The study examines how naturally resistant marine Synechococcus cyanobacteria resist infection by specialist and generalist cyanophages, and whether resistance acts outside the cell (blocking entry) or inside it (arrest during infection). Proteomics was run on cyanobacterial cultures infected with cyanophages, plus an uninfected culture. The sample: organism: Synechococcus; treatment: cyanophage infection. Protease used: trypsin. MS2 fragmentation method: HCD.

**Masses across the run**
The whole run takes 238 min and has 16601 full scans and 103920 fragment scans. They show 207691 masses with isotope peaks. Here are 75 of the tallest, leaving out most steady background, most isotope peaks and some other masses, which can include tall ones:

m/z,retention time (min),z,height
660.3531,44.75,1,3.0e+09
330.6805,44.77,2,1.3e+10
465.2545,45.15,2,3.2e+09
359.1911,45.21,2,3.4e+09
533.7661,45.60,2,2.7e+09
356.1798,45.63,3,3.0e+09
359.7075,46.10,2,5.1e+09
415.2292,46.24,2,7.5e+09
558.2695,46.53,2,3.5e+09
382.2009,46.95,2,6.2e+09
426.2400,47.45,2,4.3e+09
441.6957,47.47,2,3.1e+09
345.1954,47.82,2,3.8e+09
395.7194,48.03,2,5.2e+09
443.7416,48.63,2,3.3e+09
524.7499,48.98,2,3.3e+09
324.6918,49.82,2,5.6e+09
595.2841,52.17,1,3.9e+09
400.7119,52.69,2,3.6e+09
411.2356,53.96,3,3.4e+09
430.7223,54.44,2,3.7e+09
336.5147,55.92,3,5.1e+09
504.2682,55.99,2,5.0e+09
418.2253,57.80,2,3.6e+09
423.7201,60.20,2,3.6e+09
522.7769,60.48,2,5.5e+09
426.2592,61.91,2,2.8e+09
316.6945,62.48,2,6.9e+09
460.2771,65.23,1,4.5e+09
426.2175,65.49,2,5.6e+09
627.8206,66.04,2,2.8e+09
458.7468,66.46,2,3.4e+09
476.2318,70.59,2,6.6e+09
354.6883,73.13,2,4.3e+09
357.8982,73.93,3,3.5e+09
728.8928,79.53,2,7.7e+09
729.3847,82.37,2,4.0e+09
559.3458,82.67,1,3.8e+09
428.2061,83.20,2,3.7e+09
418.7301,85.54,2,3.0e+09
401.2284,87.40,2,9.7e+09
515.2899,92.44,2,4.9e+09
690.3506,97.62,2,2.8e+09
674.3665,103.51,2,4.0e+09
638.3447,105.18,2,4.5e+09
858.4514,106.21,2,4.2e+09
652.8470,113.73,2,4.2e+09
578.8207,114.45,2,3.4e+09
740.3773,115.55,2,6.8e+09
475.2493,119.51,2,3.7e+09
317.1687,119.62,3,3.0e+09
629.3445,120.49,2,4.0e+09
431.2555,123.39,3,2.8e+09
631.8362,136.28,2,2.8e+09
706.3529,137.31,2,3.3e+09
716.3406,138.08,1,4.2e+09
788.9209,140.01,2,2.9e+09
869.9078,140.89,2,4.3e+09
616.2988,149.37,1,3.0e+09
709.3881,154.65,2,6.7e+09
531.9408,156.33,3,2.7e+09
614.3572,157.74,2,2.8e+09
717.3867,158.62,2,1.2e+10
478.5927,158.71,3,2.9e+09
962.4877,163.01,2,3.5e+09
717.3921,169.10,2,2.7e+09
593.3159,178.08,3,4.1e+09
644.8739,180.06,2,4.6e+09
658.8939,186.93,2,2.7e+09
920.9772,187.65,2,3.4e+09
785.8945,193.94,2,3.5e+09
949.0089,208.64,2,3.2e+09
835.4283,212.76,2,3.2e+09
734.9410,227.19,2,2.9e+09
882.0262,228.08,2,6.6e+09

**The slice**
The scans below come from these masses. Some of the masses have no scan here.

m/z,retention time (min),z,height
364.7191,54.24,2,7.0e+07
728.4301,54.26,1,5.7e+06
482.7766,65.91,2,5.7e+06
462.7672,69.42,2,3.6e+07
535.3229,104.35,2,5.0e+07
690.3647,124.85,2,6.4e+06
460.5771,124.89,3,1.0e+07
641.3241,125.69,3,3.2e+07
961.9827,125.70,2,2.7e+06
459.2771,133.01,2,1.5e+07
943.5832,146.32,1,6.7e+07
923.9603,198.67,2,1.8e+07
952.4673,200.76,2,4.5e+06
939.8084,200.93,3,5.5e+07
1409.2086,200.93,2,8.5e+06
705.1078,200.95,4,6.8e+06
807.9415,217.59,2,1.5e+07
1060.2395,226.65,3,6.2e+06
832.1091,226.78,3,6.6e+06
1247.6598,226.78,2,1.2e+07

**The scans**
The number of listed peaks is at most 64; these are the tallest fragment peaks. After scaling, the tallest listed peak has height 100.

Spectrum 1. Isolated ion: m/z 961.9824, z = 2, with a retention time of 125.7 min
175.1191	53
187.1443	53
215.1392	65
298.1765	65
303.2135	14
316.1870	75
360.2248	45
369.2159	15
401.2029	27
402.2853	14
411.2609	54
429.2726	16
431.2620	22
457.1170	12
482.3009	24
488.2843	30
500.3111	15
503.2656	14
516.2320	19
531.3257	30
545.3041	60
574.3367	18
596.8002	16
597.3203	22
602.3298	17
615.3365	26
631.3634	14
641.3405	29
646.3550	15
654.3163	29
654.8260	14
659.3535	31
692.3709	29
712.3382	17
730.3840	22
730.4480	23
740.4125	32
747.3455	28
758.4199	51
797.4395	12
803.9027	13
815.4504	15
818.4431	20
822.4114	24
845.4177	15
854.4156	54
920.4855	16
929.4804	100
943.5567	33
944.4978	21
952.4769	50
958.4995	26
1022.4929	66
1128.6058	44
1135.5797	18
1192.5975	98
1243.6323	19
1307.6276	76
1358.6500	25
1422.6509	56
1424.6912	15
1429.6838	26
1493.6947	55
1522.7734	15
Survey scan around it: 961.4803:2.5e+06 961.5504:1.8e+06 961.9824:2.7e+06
Proposed peptides:
* TLTIADN(+0.98)GIGM(+15.99)TADEVKR at M+1	90%
Peak labels: y(1) = 175.1191; a(2) = 187.1443; b(2) = 215.1392; b(3)-H2O = 298.1765; y(2) = 303.2135; b(3) = 316.1870; internal TIAD = 401.2029; y(3) = 402.2853; b(4)-H2O = 411.2609; b(4) = 429.2726; b(5)-H2O = 482.3009; b(5) = 500.3111; y(4) = 531.3257; y(11) 2+ = 596.8002; b(6)-H2O = 597.3203; b(6) = 615.3365; y(5) = 646.3550; y(12) 2+ = 654.3163; y(14) 2+ = 747.3455; y(15) 2+ = 803.9027; y(7) = 818.4431; y(16)-CH4SO 2+ = 822.4114; y(16)-H2O 2+ = 845.4177; y(16) 2+ = 854.4156; precursor-CH4SO 2+ = 929.4804; precursor-H2O 2+ = 952.4769; y(9)-CH4SO = 958.4995; y(9) = 1022.4929; y(11)-CH4SO = 1128.6058; y(10) = 1135.5797; y(11) = 1192.5975; y(12)-CH4SO = 1243.6323; y(12) = 1307.6276; y(13)-CH4SO = 1358.6500; y(13) = 1422.6509; y(14) = 1493.6947

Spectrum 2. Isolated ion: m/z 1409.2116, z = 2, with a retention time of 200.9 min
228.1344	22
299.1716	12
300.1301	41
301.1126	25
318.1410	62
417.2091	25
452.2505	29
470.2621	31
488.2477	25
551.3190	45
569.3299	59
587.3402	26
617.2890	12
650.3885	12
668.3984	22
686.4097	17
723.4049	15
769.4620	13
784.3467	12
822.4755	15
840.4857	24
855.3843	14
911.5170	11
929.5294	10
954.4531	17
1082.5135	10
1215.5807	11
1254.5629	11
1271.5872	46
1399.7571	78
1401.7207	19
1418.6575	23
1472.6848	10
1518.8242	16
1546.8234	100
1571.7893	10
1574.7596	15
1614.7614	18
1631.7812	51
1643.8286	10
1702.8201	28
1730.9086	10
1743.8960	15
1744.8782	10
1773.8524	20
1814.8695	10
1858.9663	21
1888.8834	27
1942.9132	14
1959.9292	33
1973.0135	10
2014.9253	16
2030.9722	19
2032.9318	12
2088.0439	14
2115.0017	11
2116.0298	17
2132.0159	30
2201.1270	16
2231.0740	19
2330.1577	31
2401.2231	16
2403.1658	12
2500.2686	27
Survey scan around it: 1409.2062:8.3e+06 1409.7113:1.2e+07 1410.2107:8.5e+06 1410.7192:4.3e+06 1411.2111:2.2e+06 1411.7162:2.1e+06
Proposed peptides:
* SVVTTVVTAADAAGRFPSQNDLEAVQGN	99%
Peak labels: internal VQ = 228.1344; internal AVQ = 299.1716; y(3)-H2O = 300.1301; y(3)-NH3 = 301.1126; y(3) = 318.1410; y(4) = 417.2091; b(5)-H2O = 470.2621; y(5) = 488.2477; b(6)-H2O = 569.3299; b(6) = 587.3402; y(6) = 617.2890; b(7)-H2O = 668.3984; b(7) = 686.4097; b(9)-H2O = 840.4857; b(10)-H2O = 911.5170; b(10) = 929.5294; y(12)-NH3 = 1254.5629; y(12) = 1271.5872; b(15) = 1399.7571; y(13) = 1418.6575; a(16) = 1518.8242; b(16) = 1546.8234; y(14) = 1574.7596; y(15)-NH3 = 1614.7614; y(15) = 1631.7812; y(16) = 1702.8201; b(18) = 1730.9086; y(17) = 1773.8524; b(19) = 1858.9663; y(18) = 1888.8834; y(19) = 1959.9292; b(20) = 1973.0135; y(20) = 2030.9722; b(21) = 2088.0439; y(21) = 2132.0159; b(22) = 2201.1270; y(22) = 2231.0740; b(23) = 2330.1577; b(24) = 2401.2231; b(25) = 2500.2686

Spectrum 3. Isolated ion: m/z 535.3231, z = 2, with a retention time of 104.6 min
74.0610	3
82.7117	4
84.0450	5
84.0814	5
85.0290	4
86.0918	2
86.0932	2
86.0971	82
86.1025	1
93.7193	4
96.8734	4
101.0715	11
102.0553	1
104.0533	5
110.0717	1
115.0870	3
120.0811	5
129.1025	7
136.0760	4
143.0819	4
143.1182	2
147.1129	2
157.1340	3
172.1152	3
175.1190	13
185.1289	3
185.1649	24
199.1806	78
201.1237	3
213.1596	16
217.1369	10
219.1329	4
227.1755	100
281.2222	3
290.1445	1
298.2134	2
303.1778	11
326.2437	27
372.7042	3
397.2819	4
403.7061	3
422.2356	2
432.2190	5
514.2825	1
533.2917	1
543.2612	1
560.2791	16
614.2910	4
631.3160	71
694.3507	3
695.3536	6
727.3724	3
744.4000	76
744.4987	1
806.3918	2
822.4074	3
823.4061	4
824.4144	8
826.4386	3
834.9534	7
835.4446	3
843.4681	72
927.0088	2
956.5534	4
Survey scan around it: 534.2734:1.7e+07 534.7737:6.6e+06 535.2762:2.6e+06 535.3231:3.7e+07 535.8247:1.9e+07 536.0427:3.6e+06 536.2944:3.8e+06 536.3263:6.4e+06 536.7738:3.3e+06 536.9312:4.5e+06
Proposed peptides:
* LLVIAQEQR	99%
Peak labels: immonium E-H2O = 84.0450; immonium L/I = 86.0971; immonium Q = 101.0715; immonium E = 102.0553; internal IA-CO = 157.1340; y(1) = 175.1190; internal IA = 185.1289; internal LV-CO = 185.1649; a(2) = 199.1806; internal LV = 213.1596; b(2) = 227.1755; y(2) = 303.1778; b(3) = 326.2437; y(6) 2+ = 372.7042; internal LVIA = 397.2819; y(7) 2+ = 422.2356; y(3) = 432.2190; y(4) = 560.2791; y(5)-NH3 = 614.2910; y(5) = 631.3160; y(6)-NH3 = 727.3724; y(6) = 744.4000; y(7)-NH3 = 826.4386; y(7) = 843.4681; y(8) = 956.5534

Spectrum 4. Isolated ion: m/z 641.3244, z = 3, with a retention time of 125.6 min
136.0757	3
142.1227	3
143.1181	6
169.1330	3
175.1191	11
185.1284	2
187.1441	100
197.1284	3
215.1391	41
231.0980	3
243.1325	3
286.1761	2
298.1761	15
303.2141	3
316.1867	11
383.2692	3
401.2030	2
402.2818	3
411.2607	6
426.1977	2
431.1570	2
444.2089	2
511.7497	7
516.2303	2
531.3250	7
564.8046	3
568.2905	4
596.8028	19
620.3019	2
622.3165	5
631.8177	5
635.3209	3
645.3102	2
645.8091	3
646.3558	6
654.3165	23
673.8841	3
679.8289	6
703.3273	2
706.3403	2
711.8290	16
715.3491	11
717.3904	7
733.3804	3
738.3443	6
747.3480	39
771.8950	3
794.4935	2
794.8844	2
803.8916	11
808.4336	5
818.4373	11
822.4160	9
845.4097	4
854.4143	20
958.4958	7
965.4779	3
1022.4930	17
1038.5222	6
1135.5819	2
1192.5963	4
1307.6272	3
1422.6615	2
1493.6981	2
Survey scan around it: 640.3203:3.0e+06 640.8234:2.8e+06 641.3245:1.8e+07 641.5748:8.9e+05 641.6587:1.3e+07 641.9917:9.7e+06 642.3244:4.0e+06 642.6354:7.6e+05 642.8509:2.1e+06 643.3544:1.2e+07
Proposed peptides:
* TLTIADN(+0.98)GIGM(+15.99)TADEVKR	99%
Peak labels: y(1) = 175.1191; internal IA = 185.1284; a(2) = 187.1441; b(2)-H2O = 197.1284; b(2) = 215.1391; internal TIA = 286.1761; b(3)-H2O = 298.1761; y(2) = 303.2141; b(3) = 316.1867; internal TIAD = 401.2030; y(3) = 402.2818; b(4)-H2O = 411.2607; y(9) 2+ = 511.7497; y(4) = 531.3250; y(11)-CH4SO 2+ = 564.8046; y(10) 2+ = 568.2905; y(11) 2+ = 596.8028; y(12)-CH4SO 2+ = 622.3165; precursor-H2O 3+ = 635.3209; y(12)-H2O 2+ = 645.3102; y(12)-NH3 2+ = 645.8091; y(5) = 646.3558; y(12) 2+ = 654.3165; y(13)-CH4SO 2+ = 679.8289; y(13) 2+ = 711.8290; y(14)-CH4SO 2+ = 715.3491; y(6) = 717.3904; y(14)-H2O 2+ = 738.3443; y(14) 2+ = 747.3480; y(15)-CH4SO 2+ = 771.8950; y(15)-H2O 2+ = 794.8844; y(15) 2+ = 803.8916; y(7) = 818.4373; y(16)-CH4SO 2+ = 822.4160; y(16)-H2O 2+ = 845.4097; y(16) 2+ = 854.4143; y(9)-CH4SO = 958.4958; y(8) = 965.4779; y(9) = 1022.4930; y(10) = 1135.5819; y(11) = 1192.5963; y(12) = 1307.6272; y(13) = 1422.6615; y(14) = 1493.6981

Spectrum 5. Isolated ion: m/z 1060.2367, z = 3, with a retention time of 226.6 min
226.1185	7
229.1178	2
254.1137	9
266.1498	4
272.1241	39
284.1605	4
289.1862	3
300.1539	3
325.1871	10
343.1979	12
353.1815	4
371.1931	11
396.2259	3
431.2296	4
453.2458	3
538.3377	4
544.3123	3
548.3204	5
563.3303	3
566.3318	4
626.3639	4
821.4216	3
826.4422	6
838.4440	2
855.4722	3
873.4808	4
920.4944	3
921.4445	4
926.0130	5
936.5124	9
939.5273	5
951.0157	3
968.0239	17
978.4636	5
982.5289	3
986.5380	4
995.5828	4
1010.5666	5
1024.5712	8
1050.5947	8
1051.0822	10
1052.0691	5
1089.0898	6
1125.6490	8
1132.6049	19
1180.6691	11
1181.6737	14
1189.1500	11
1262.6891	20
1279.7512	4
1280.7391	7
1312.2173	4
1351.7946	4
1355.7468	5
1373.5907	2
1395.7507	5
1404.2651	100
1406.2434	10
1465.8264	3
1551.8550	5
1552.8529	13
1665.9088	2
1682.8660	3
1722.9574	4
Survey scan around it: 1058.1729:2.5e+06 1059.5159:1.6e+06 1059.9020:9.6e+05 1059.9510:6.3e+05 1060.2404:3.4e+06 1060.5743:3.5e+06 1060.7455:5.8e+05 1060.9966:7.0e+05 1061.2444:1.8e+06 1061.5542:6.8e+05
Proposed peptides:
* EAAVPSVFLSELPEALVQGDLPQSGGAALRR at M+1	90%
Peak labels: internal PQ = 226.1185; internal DL = 229.1178; b(3)-H2O = 254.1137; internal VPS-H2O = 266.1498; b(3) = 272.1241; internal VPS = 284.1605; a(4) = 343.1979; b(4)-H2O = 353.1815; b(4) = 371.1931; internal PSVF = 431.2296; internal PSVFL = 544.3123; y(11) 2+ = 563.3303; y(19) 2+ = 968.0239; y(20) 2+ = 1024.5712; y(21) 2+ = 1089.0898; y(11) = 1125.6490; y(22) 2+ = 1132.6049; y(23) 2+ = 1189.1500; y(24) 2+ = 1262.6891; y(25) 2+ = 1312.2173; y(26) 2+ = 1355.7468; y(27)-NH3 2+ = 1395.7507; y(27) 2+ = 1404.2651

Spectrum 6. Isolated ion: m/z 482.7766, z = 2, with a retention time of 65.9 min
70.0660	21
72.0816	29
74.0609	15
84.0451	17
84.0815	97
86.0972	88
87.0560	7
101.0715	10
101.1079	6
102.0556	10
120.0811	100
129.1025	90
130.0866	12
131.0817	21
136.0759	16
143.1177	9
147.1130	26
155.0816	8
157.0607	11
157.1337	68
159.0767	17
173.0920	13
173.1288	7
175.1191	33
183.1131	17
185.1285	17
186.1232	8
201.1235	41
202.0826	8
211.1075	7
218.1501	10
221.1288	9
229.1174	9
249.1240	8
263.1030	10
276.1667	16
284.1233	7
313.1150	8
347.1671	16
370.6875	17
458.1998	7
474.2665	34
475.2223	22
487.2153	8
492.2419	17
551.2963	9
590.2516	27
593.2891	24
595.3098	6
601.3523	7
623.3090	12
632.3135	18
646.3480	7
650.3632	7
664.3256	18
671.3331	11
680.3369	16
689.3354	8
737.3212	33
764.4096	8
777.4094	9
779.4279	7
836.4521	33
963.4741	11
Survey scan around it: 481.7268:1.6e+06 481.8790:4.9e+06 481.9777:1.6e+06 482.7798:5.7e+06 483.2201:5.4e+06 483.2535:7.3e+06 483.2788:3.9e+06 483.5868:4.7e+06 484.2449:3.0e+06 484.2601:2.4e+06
Proposed peptides:
* KGAIEFTAK	90%
Peak labels: immonium T = 74.0609; immonium E-H2O = 84.0451; immonium K-NH3 = 84.0815; immonium L/I = 86.0972; a(1) = 101.1079; immonium E = 102.0556; immonium F = 120.0811; y(1)-H2O = 129.1025; y(1)-NH3 = 130.0866; y(1) = 147.1130; b(2) = 186.1232; y(2)-NH3 = 201.1235; y(2) = 218.1501; precursor-NH3 2+ = 474.2665; y(5) = 595.3098; y(7) = 779.4279; y(8) = 836.4521

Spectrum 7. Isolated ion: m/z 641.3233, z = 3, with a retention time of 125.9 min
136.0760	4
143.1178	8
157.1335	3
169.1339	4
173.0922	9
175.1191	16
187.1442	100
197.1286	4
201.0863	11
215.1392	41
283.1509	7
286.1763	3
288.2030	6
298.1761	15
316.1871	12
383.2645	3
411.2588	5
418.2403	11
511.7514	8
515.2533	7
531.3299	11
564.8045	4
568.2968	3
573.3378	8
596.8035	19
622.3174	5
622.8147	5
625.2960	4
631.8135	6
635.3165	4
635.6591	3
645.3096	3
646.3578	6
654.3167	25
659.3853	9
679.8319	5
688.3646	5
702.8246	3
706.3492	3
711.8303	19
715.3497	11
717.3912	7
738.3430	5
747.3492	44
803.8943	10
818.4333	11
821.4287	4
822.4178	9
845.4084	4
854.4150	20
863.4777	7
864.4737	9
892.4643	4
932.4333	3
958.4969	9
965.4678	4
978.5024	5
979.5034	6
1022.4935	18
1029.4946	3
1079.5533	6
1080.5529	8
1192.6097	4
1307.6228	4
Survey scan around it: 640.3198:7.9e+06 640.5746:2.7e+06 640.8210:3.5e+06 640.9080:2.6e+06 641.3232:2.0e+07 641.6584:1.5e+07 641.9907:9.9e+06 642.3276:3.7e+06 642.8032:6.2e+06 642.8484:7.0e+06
The same precursor as scan 4 and at about the same time. Shared peaks include that scan's y(11), y(11) 2+, y(12), y(12) 2+, y(13) 2+, y(14) 2+, y(15) 2+ and y(16) 2+.
Proposed peptides:
* TLTIADN(+0.98)GIGM(+15.99)TADEVKR	99%
Peak labels: internal TA = 173.0922; y(1) = 175.1191; a(2) = 187.1442; b(2)-H2O = 197.1286; b(2) = 215.1392; internal TIA = 286.1763; b(3)-H2O = 298.1761; b(3) = 316.1871; b(4)-H2O = 411.2588; y(9) 2+ = 511.7514; y(4) = 531.3299; y(11)-CH4SO 2+ = 564.8045; y(10) 2+ = 568.2968; y(11) 2+ = 596.8035; y(12)-CH4SO 2+ = 622.3174; y(12)-CH4SO 2+ isotope = 622.8147; precursor-H2O 3+ = 635.3165; y(12)-H2O 2+ = 645.3096; y(5) = 646.3578; y(12) 2+ = 654.3167; y(13)-CH4SO 2+ = 679.8319; y(13)-H2O 2+ = 702.8246; y(13) 2+ = 711.8303; y(14)-CH4SO 2+ = 715.3497; y(6) = 717.3912; y(14)-H2O 2+ = 738.3430; y(14) 2+ = 747.3492; y(15) 2+ = 803.8943; y(7) = 818.4333; y(16)-CH4SO 2+ = 822.4178; y(16)-H2O 2+ = 845.4084; y(16) 2+ = 854.4150; y(9)-CH4SO = 958.4969; y(8) = 965.4678; y(9) = 1022.4935; y(11) = 1192.6097; y(12) = 1307.6228

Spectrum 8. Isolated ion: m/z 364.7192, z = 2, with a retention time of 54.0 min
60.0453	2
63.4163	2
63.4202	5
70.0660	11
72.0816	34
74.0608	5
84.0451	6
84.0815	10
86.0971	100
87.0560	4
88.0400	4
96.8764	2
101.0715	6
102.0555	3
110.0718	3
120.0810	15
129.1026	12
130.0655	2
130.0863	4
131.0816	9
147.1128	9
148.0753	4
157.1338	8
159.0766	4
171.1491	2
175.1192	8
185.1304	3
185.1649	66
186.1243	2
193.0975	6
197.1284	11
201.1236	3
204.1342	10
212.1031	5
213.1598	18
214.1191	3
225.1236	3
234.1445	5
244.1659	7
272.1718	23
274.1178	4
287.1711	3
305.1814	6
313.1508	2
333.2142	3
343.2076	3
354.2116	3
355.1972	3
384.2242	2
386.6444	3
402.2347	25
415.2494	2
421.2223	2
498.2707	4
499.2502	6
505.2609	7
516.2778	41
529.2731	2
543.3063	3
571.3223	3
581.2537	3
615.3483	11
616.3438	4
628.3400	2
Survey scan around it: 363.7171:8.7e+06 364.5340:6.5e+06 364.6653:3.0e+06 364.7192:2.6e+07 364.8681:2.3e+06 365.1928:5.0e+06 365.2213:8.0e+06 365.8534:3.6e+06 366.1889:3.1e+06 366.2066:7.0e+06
Proposed peptides:
* LVNPTGK	99%
Peak labels: immonium P = 70.0660; immonium V = 72.0816; immonium T = 74.0608; immonium K-NH3 = 84.0815; immonium L/I = 86.0971; immonium N = 87.0560; y(1)-H2O = 129.1026; y(1)-NH3 = 130.0863; internal TG-CO = 131.0816; y(1) = 147.1128; internal TG = 159.0766; a(2) = 185.1649; y(2)-H2O = 186.1243; y(2) = 204.1342; internal NP = 212.1031; b(2) = 213.1598; internal VN = 214.1191; y(3)-H2O = 287.1711; y(3) = 305.1814; internal NPT = 313.1508; y(4)-H2O = 384.2242; y(4) = 402.2347; y(5)-H2O = 498.2707; y(5)-NH3 = 499.2502; y(5) = 516.2778; y(6) = 615.3483

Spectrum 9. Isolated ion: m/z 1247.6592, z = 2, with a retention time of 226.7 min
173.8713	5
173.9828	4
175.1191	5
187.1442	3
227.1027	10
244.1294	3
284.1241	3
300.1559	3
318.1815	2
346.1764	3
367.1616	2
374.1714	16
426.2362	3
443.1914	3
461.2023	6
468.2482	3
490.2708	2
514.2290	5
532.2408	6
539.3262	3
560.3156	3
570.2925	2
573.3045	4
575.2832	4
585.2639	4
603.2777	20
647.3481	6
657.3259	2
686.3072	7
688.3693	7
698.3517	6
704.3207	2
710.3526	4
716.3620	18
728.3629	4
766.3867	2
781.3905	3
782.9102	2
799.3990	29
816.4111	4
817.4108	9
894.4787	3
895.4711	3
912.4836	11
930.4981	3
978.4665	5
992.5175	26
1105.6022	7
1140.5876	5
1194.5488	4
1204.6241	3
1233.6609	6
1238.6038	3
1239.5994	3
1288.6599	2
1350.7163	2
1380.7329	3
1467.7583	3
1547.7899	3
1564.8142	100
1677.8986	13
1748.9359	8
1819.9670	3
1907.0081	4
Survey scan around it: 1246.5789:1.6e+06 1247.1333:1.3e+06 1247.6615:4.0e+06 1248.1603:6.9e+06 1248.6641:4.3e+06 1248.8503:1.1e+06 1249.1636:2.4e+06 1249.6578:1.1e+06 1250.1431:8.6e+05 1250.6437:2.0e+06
Proposed peptides:
* TIPEFSAALPSFQLPTFSSGQLR	99%
Peak labels: y(1) = 175.1191; a(2) = 187.1442; internal PE = 227.1027; internal PTF = 346.1764; internal PEF = 374.1714; internal PEFS = 461.2023; internal PEFSA = 532.2408; y(5) = 560.3156; b(5)-H2O = 570.2925; internal PSFQL = 573.3045; internal PEFSAA = 603.2777; y(6) = 647.3481; b(6)-H2O = 657.3259; b(7)-H2O = 728.3629; y(14) 2+ = 782.9102; b(8)-H2O = 799.3990; b(8) = 817.4108; y(8) = 895.4711; b(9)-H2O = 912.4836; b(9) = 930.4981; y(9) = 992.5175; y(10) = 1105.6022; y(21) 2+ = 1140.5876; y(11) = 1233.6609; y(12) = 1380.7329; y(13) = 1467.7583; y(14)-NH3 = 1547.7899; y(14) = 1564.8142; y(15) = 1677.8986; y(16) = 1748.9359; y(17) = 1819.9670; y(18) = 1907.0081

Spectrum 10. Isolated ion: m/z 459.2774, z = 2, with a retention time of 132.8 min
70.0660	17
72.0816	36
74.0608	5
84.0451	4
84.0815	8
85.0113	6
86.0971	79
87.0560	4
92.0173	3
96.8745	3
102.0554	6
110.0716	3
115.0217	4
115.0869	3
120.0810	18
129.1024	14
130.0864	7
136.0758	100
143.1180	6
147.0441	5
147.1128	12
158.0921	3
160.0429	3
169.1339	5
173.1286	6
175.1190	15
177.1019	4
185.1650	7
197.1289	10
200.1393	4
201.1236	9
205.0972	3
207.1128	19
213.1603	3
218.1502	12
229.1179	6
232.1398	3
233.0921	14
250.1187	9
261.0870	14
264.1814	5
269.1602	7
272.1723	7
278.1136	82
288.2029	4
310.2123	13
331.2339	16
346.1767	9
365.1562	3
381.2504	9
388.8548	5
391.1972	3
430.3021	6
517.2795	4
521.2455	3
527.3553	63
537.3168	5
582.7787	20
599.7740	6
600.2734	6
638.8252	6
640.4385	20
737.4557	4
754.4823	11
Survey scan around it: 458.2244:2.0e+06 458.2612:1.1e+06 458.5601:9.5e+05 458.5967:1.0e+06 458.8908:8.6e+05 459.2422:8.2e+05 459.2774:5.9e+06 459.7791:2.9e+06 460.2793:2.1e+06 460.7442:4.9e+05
Proposed peptides:
* YNIPVLAK	99%
Peak labels: immonium P = 70.0660; immonium V = 72.0816; immonium K-NH3 = 84.0815; immonium L/I = 86.0971; immonium N = 87.0560; y(1)-H2O = 129.1024; y(1)-NH3 = 130.0864; immonium Y = 136.0758; y(1) = 147.1128; internal PV-CO = 169.1339; internal VL-CO = 185.1650; internal PV = 197.1289; y(2)-H2O = 200.1393; y(2)-NH3 = 201.1236; internal VL = 213.1603; y(2) = 218.1502; a(2) = 250.1187; b(2)-NH3 = 261.0870; y(5) 2+ = 264.1814; b(2) = 278.1136; internal IPV = 310.2123; y(3) = 331.2339; internal PVLA = 381.2504; b(3) = 391.1972; y(4) = 430.3021; y(5) = 527.3553; y(6) = 640.4385; y(7)-NH3 = 737.4557; y(7) = 754.4823

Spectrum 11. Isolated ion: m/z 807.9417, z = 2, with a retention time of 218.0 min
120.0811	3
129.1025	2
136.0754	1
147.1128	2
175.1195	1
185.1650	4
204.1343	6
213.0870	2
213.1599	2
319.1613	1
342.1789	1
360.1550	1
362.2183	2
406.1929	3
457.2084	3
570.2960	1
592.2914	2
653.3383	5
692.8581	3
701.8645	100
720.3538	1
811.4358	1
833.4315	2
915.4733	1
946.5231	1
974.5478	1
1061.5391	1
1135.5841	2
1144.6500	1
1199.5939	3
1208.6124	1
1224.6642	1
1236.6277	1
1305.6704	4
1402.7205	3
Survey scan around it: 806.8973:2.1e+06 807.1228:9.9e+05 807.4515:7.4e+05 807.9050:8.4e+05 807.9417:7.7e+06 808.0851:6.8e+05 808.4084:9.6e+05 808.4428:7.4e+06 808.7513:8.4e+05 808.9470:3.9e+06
Proposed peptides:
* GAPMLAVLC(+57.02)GGLLVSR at M+1	50%
Peak labels: y(1) = 175.1195; y(9) = 974.5478; y(11) = 1144.6500

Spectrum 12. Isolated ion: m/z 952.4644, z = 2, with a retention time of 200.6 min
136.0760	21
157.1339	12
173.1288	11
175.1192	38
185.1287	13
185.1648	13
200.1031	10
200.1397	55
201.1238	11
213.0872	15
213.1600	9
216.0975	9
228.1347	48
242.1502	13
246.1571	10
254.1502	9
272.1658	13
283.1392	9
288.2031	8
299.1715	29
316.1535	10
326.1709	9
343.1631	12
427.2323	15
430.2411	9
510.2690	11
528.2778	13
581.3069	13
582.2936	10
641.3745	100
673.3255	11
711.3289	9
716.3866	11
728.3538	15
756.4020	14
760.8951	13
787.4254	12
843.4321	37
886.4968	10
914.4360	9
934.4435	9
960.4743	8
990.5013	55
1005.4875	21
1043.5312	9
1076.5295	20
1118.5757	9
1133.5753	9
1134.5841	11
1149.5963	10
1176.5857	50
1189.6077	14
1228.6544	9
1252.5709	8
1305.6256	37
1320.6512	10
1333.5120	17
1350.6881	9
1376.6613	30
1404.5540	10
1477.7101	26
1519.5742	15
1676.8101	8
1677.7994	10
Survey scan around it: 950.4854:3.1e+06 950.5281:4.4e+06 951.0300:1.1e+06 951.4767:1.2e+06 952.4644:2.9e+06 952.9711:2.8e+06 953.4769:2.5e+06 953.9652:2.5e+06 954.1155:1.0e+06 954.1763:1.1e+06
Proposed peptides:
* (+57.02)-GLAQTAEWFSDPANLAR	65%
Peak labels: internal LA-CO = 157.1339; y(1) = 175.1192; internal LA = 185.1287; internal AQ = 200.1031; a(2) = 200.1397; internal DP = 213.0872; b(2) = 228.1347; y(2) = 246.1571; internal PAN = 283.1392; b(3) = 299.1715; b(4) = 427.2323; b(5)-H2O = 510.2690; b(5) = 528.2778; b(6)-H2O = 581.3069; b(6)-NH3 = 582.2936; y(6) = 641.3745; b(7)-NH3 = 711.3289; b(7) = 728.3538; y(7) = 756.4020; y(8) = 843.4321; b(8) = 914.4360; y(9) = 990.5013; y(10) = 1176.5857; y(11) = 1305.6256; y(12) = 1376.6613; y(13) = 1477.7101; y(15) = 1676.8101; y(15) isotope = 1677.7994

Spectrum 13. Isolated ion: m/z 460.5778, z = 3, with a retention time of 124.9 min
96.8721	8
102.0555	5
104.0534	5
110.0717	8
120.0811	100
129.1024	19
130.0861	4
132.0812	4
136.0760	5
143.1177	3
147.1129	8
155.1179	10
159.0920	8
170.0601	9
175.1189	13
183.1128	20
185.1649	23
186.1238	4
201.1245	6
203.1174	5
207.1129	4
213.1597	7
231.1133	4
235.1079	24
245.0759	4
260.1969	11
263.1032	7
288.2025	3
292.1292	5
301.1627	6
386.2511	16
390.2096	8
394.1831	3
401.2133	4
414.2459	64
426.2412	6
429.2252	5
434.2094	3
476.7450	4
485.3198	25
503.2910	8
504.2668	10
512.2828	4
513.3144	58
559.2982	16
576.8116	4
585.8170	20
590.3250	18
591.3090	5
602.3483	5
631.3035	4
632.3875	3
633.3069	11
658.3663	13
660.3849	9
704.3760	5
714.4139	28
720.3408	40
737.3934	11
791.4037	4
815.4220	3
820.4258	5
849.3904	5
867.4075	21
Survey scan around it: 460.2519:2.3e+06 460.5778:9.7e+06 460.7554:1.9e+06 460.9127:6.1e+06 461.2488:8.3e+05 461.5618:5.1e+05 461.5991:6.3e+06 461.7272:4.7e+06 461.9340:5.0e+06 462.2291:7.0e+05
Proposed peptides:
* RSGLVFSEDELK	99%
Peak labels: immonium E = 102.0555; immonium F = 120.0811; y(1)-H2O = 129.1024; y(1)-NH3 = 130.0861; y(1) = 147.1129; internal LV-CO = 185.1649; internal FS-CO = 207.1129; internal LV = 213.1597; internal FS = 235.1079; internal ED = 245.0759; y(2) = 260.1969; b(3) = 301.1627; a(4) = 386.2511; b(4) = 414.2459; y(7) 2+ = 434.2094; a(5) = 485.3198; y(4) = 504.2668; b(5) = 513.3144; a(6) = 632.3875; y(5) = 633.3069; b(6) = 660.3849; y(6) = 720.3408; y(7) = 867.4075

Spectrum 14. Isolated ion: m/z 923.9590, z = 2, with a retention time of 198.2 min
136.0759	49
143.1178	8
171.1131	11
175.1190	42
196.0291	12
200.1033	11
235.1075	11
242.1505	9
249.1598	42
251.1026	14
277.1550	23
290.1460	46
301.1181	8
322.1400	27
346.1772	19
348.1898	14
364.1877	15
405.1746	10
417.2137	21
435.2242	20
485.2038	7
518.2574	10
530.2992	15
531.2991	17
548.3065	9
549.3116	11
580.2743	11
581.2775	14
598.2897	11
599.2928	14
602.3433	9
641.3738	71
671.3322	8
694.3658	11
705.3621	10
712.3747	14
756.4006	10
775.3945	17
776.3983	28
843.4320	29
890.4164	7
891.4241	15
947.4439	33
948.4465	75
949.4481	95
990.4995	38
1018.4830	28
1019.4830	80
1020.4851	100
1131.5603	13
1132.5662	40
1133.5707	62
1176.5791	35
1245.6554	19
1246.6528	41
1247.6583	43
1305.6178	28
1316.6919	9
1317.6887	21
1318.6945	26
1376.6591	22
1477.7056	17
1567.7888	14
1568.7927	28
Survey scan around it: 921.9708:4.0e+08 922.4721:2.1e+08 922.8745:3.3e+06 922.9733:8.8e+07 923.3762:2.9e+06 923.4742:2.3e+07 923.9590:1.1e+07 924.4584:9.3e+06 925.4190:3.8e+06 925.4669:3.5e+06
Proposed peptides:
* GLAQTAEWFSDPANLAR	99%
Peak labels: a(2) = 143.1178; b(2) = 171.1131; y(1) = 175.1190; b(3) = 242.1505; y(10)-NH3 2+ = 580.2743; y(6) = 641.3738; b(7) = 671.3322; y(7) = 756.4006; y(8) = 843.4320; y(9) = 990.4995; y(10) = 1176.5791; y(11) = 1305.6178; y(12) = 1376.6591; y(13) = 1477.7056

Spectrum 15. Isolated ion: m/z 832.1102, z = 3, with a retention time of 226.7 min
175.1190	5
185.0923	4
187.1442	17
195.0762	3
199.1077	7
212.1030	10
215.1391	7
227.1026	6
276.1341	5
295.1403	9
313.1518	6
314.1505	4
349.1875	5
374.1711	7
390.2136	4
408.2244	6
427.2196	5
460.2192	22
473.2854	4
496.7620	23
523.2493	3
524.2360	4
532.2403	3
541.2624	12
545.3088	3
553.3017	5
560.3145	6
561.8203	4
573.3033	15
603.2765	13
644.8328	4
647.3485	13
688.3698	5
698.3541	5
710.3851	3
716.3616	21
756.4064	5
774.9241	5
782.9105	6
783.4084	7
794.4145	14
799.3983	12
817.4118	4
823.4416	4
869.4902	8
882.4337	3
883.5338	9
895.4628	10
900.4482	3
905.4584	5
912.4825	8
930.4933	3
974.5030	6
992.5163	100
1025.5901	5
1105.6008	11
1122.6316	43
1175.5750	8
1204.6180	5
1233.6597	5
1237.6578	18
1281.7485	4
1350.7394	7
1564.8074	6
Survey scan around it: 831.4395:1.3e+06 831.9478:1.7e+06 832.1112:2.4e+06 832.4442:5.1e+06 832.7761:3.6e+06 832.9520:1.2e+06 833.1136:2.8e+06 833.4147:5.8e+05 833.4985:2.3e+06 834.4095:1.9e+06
Same neutral mass as scan 9, in a different charge state and at about the same time. The peaks in common include that scan's y(5), y(6), y(8), y(9), y(10), y(11), y(14) and y(14) 2+.
Proposed peptides:
* TIPEFSAALPSFQLPTFSSGQLR	90%
Peak labels: y(1) = 175.1190; internal PS = 185.0923; a(2) = 187.1442; internal PT = 199.1077; b(2) = 215.1391; internal PE = 227.1026; internal FQ = 276.1341; internal PEF = 374.1711; internal PSFQ = 460.2192; y(4) = 473.2854; y(9) 2+ = 496.7620; internal PEFSA = 532.2403; y(10) 2+ = 553.3017; y(5) = 560.3145; internal PSFQL = 573.3033; internal PEFSAA = 603.2765; y(6) = 647.3485; y(14) 2+ = 782.9105; y(14) 2+ isotope = 783.4084; y(7) = 794.4145; b(8)-H2O = 799.3983; b(8) = 817.4118; y(8) = 895.4628; b(9)-H2O = 912.4825; b(9) = 930.4933; y(9)-H2O = 974.5030; y(9) = 992.5163; y(10) = 1105.6008; y(11) = 1233.6597; y(14) = 1564.8074

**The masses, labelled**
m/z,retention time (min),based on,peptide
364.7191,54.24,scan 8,LVNPTGK
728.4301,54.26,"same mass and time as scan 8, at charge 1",LVNPTGK
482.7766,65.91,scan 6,KGAIEFTAK
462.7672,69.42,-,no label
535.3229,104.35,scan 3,LLVIAQEQR
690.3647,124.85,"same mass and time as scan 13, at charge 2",RSGLVFSEDELK
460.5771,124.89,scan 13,RSGLVFSEDELK
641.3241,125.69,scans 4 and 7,TLTIADN(+0.98)GIGM(+15.99)TADEVKR
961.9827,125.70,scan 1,TLTIADN(+0.98)GIGM(+15.99)TADEVKR at M+1
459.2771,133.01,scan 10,YNIPVLAK
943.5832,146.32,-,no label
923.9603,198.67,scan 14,GLAQTAEWFSDPANLAR
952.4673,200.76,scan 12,(+57.02)-GLAQTAEWFSDPANLAR (uncertain)
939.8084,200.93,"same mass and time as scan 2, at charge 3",SVVTTVVTAADAAGRFPSQNDLEAVQGN
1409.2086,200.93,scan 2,SVVTTVVTAADAAGRFPSQNDLEAVQGN
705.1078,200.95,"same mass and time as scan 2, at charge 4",SVVTTVVTAADAAGRFPSQNDLEAVQGN
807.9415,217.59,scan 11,GAPMLAVLC(+57.02)GGLLVSR at M+1 (uncertain)
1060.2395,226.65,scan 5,EAAVPSVFLSELPEALVQGDLPQSGGAALRR at M+1
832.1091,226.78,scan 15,TIPEFSAALPSFQLPTFSSGQLR
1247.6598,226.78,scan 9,TIPEFSAALPSFQLPTFSSGQLR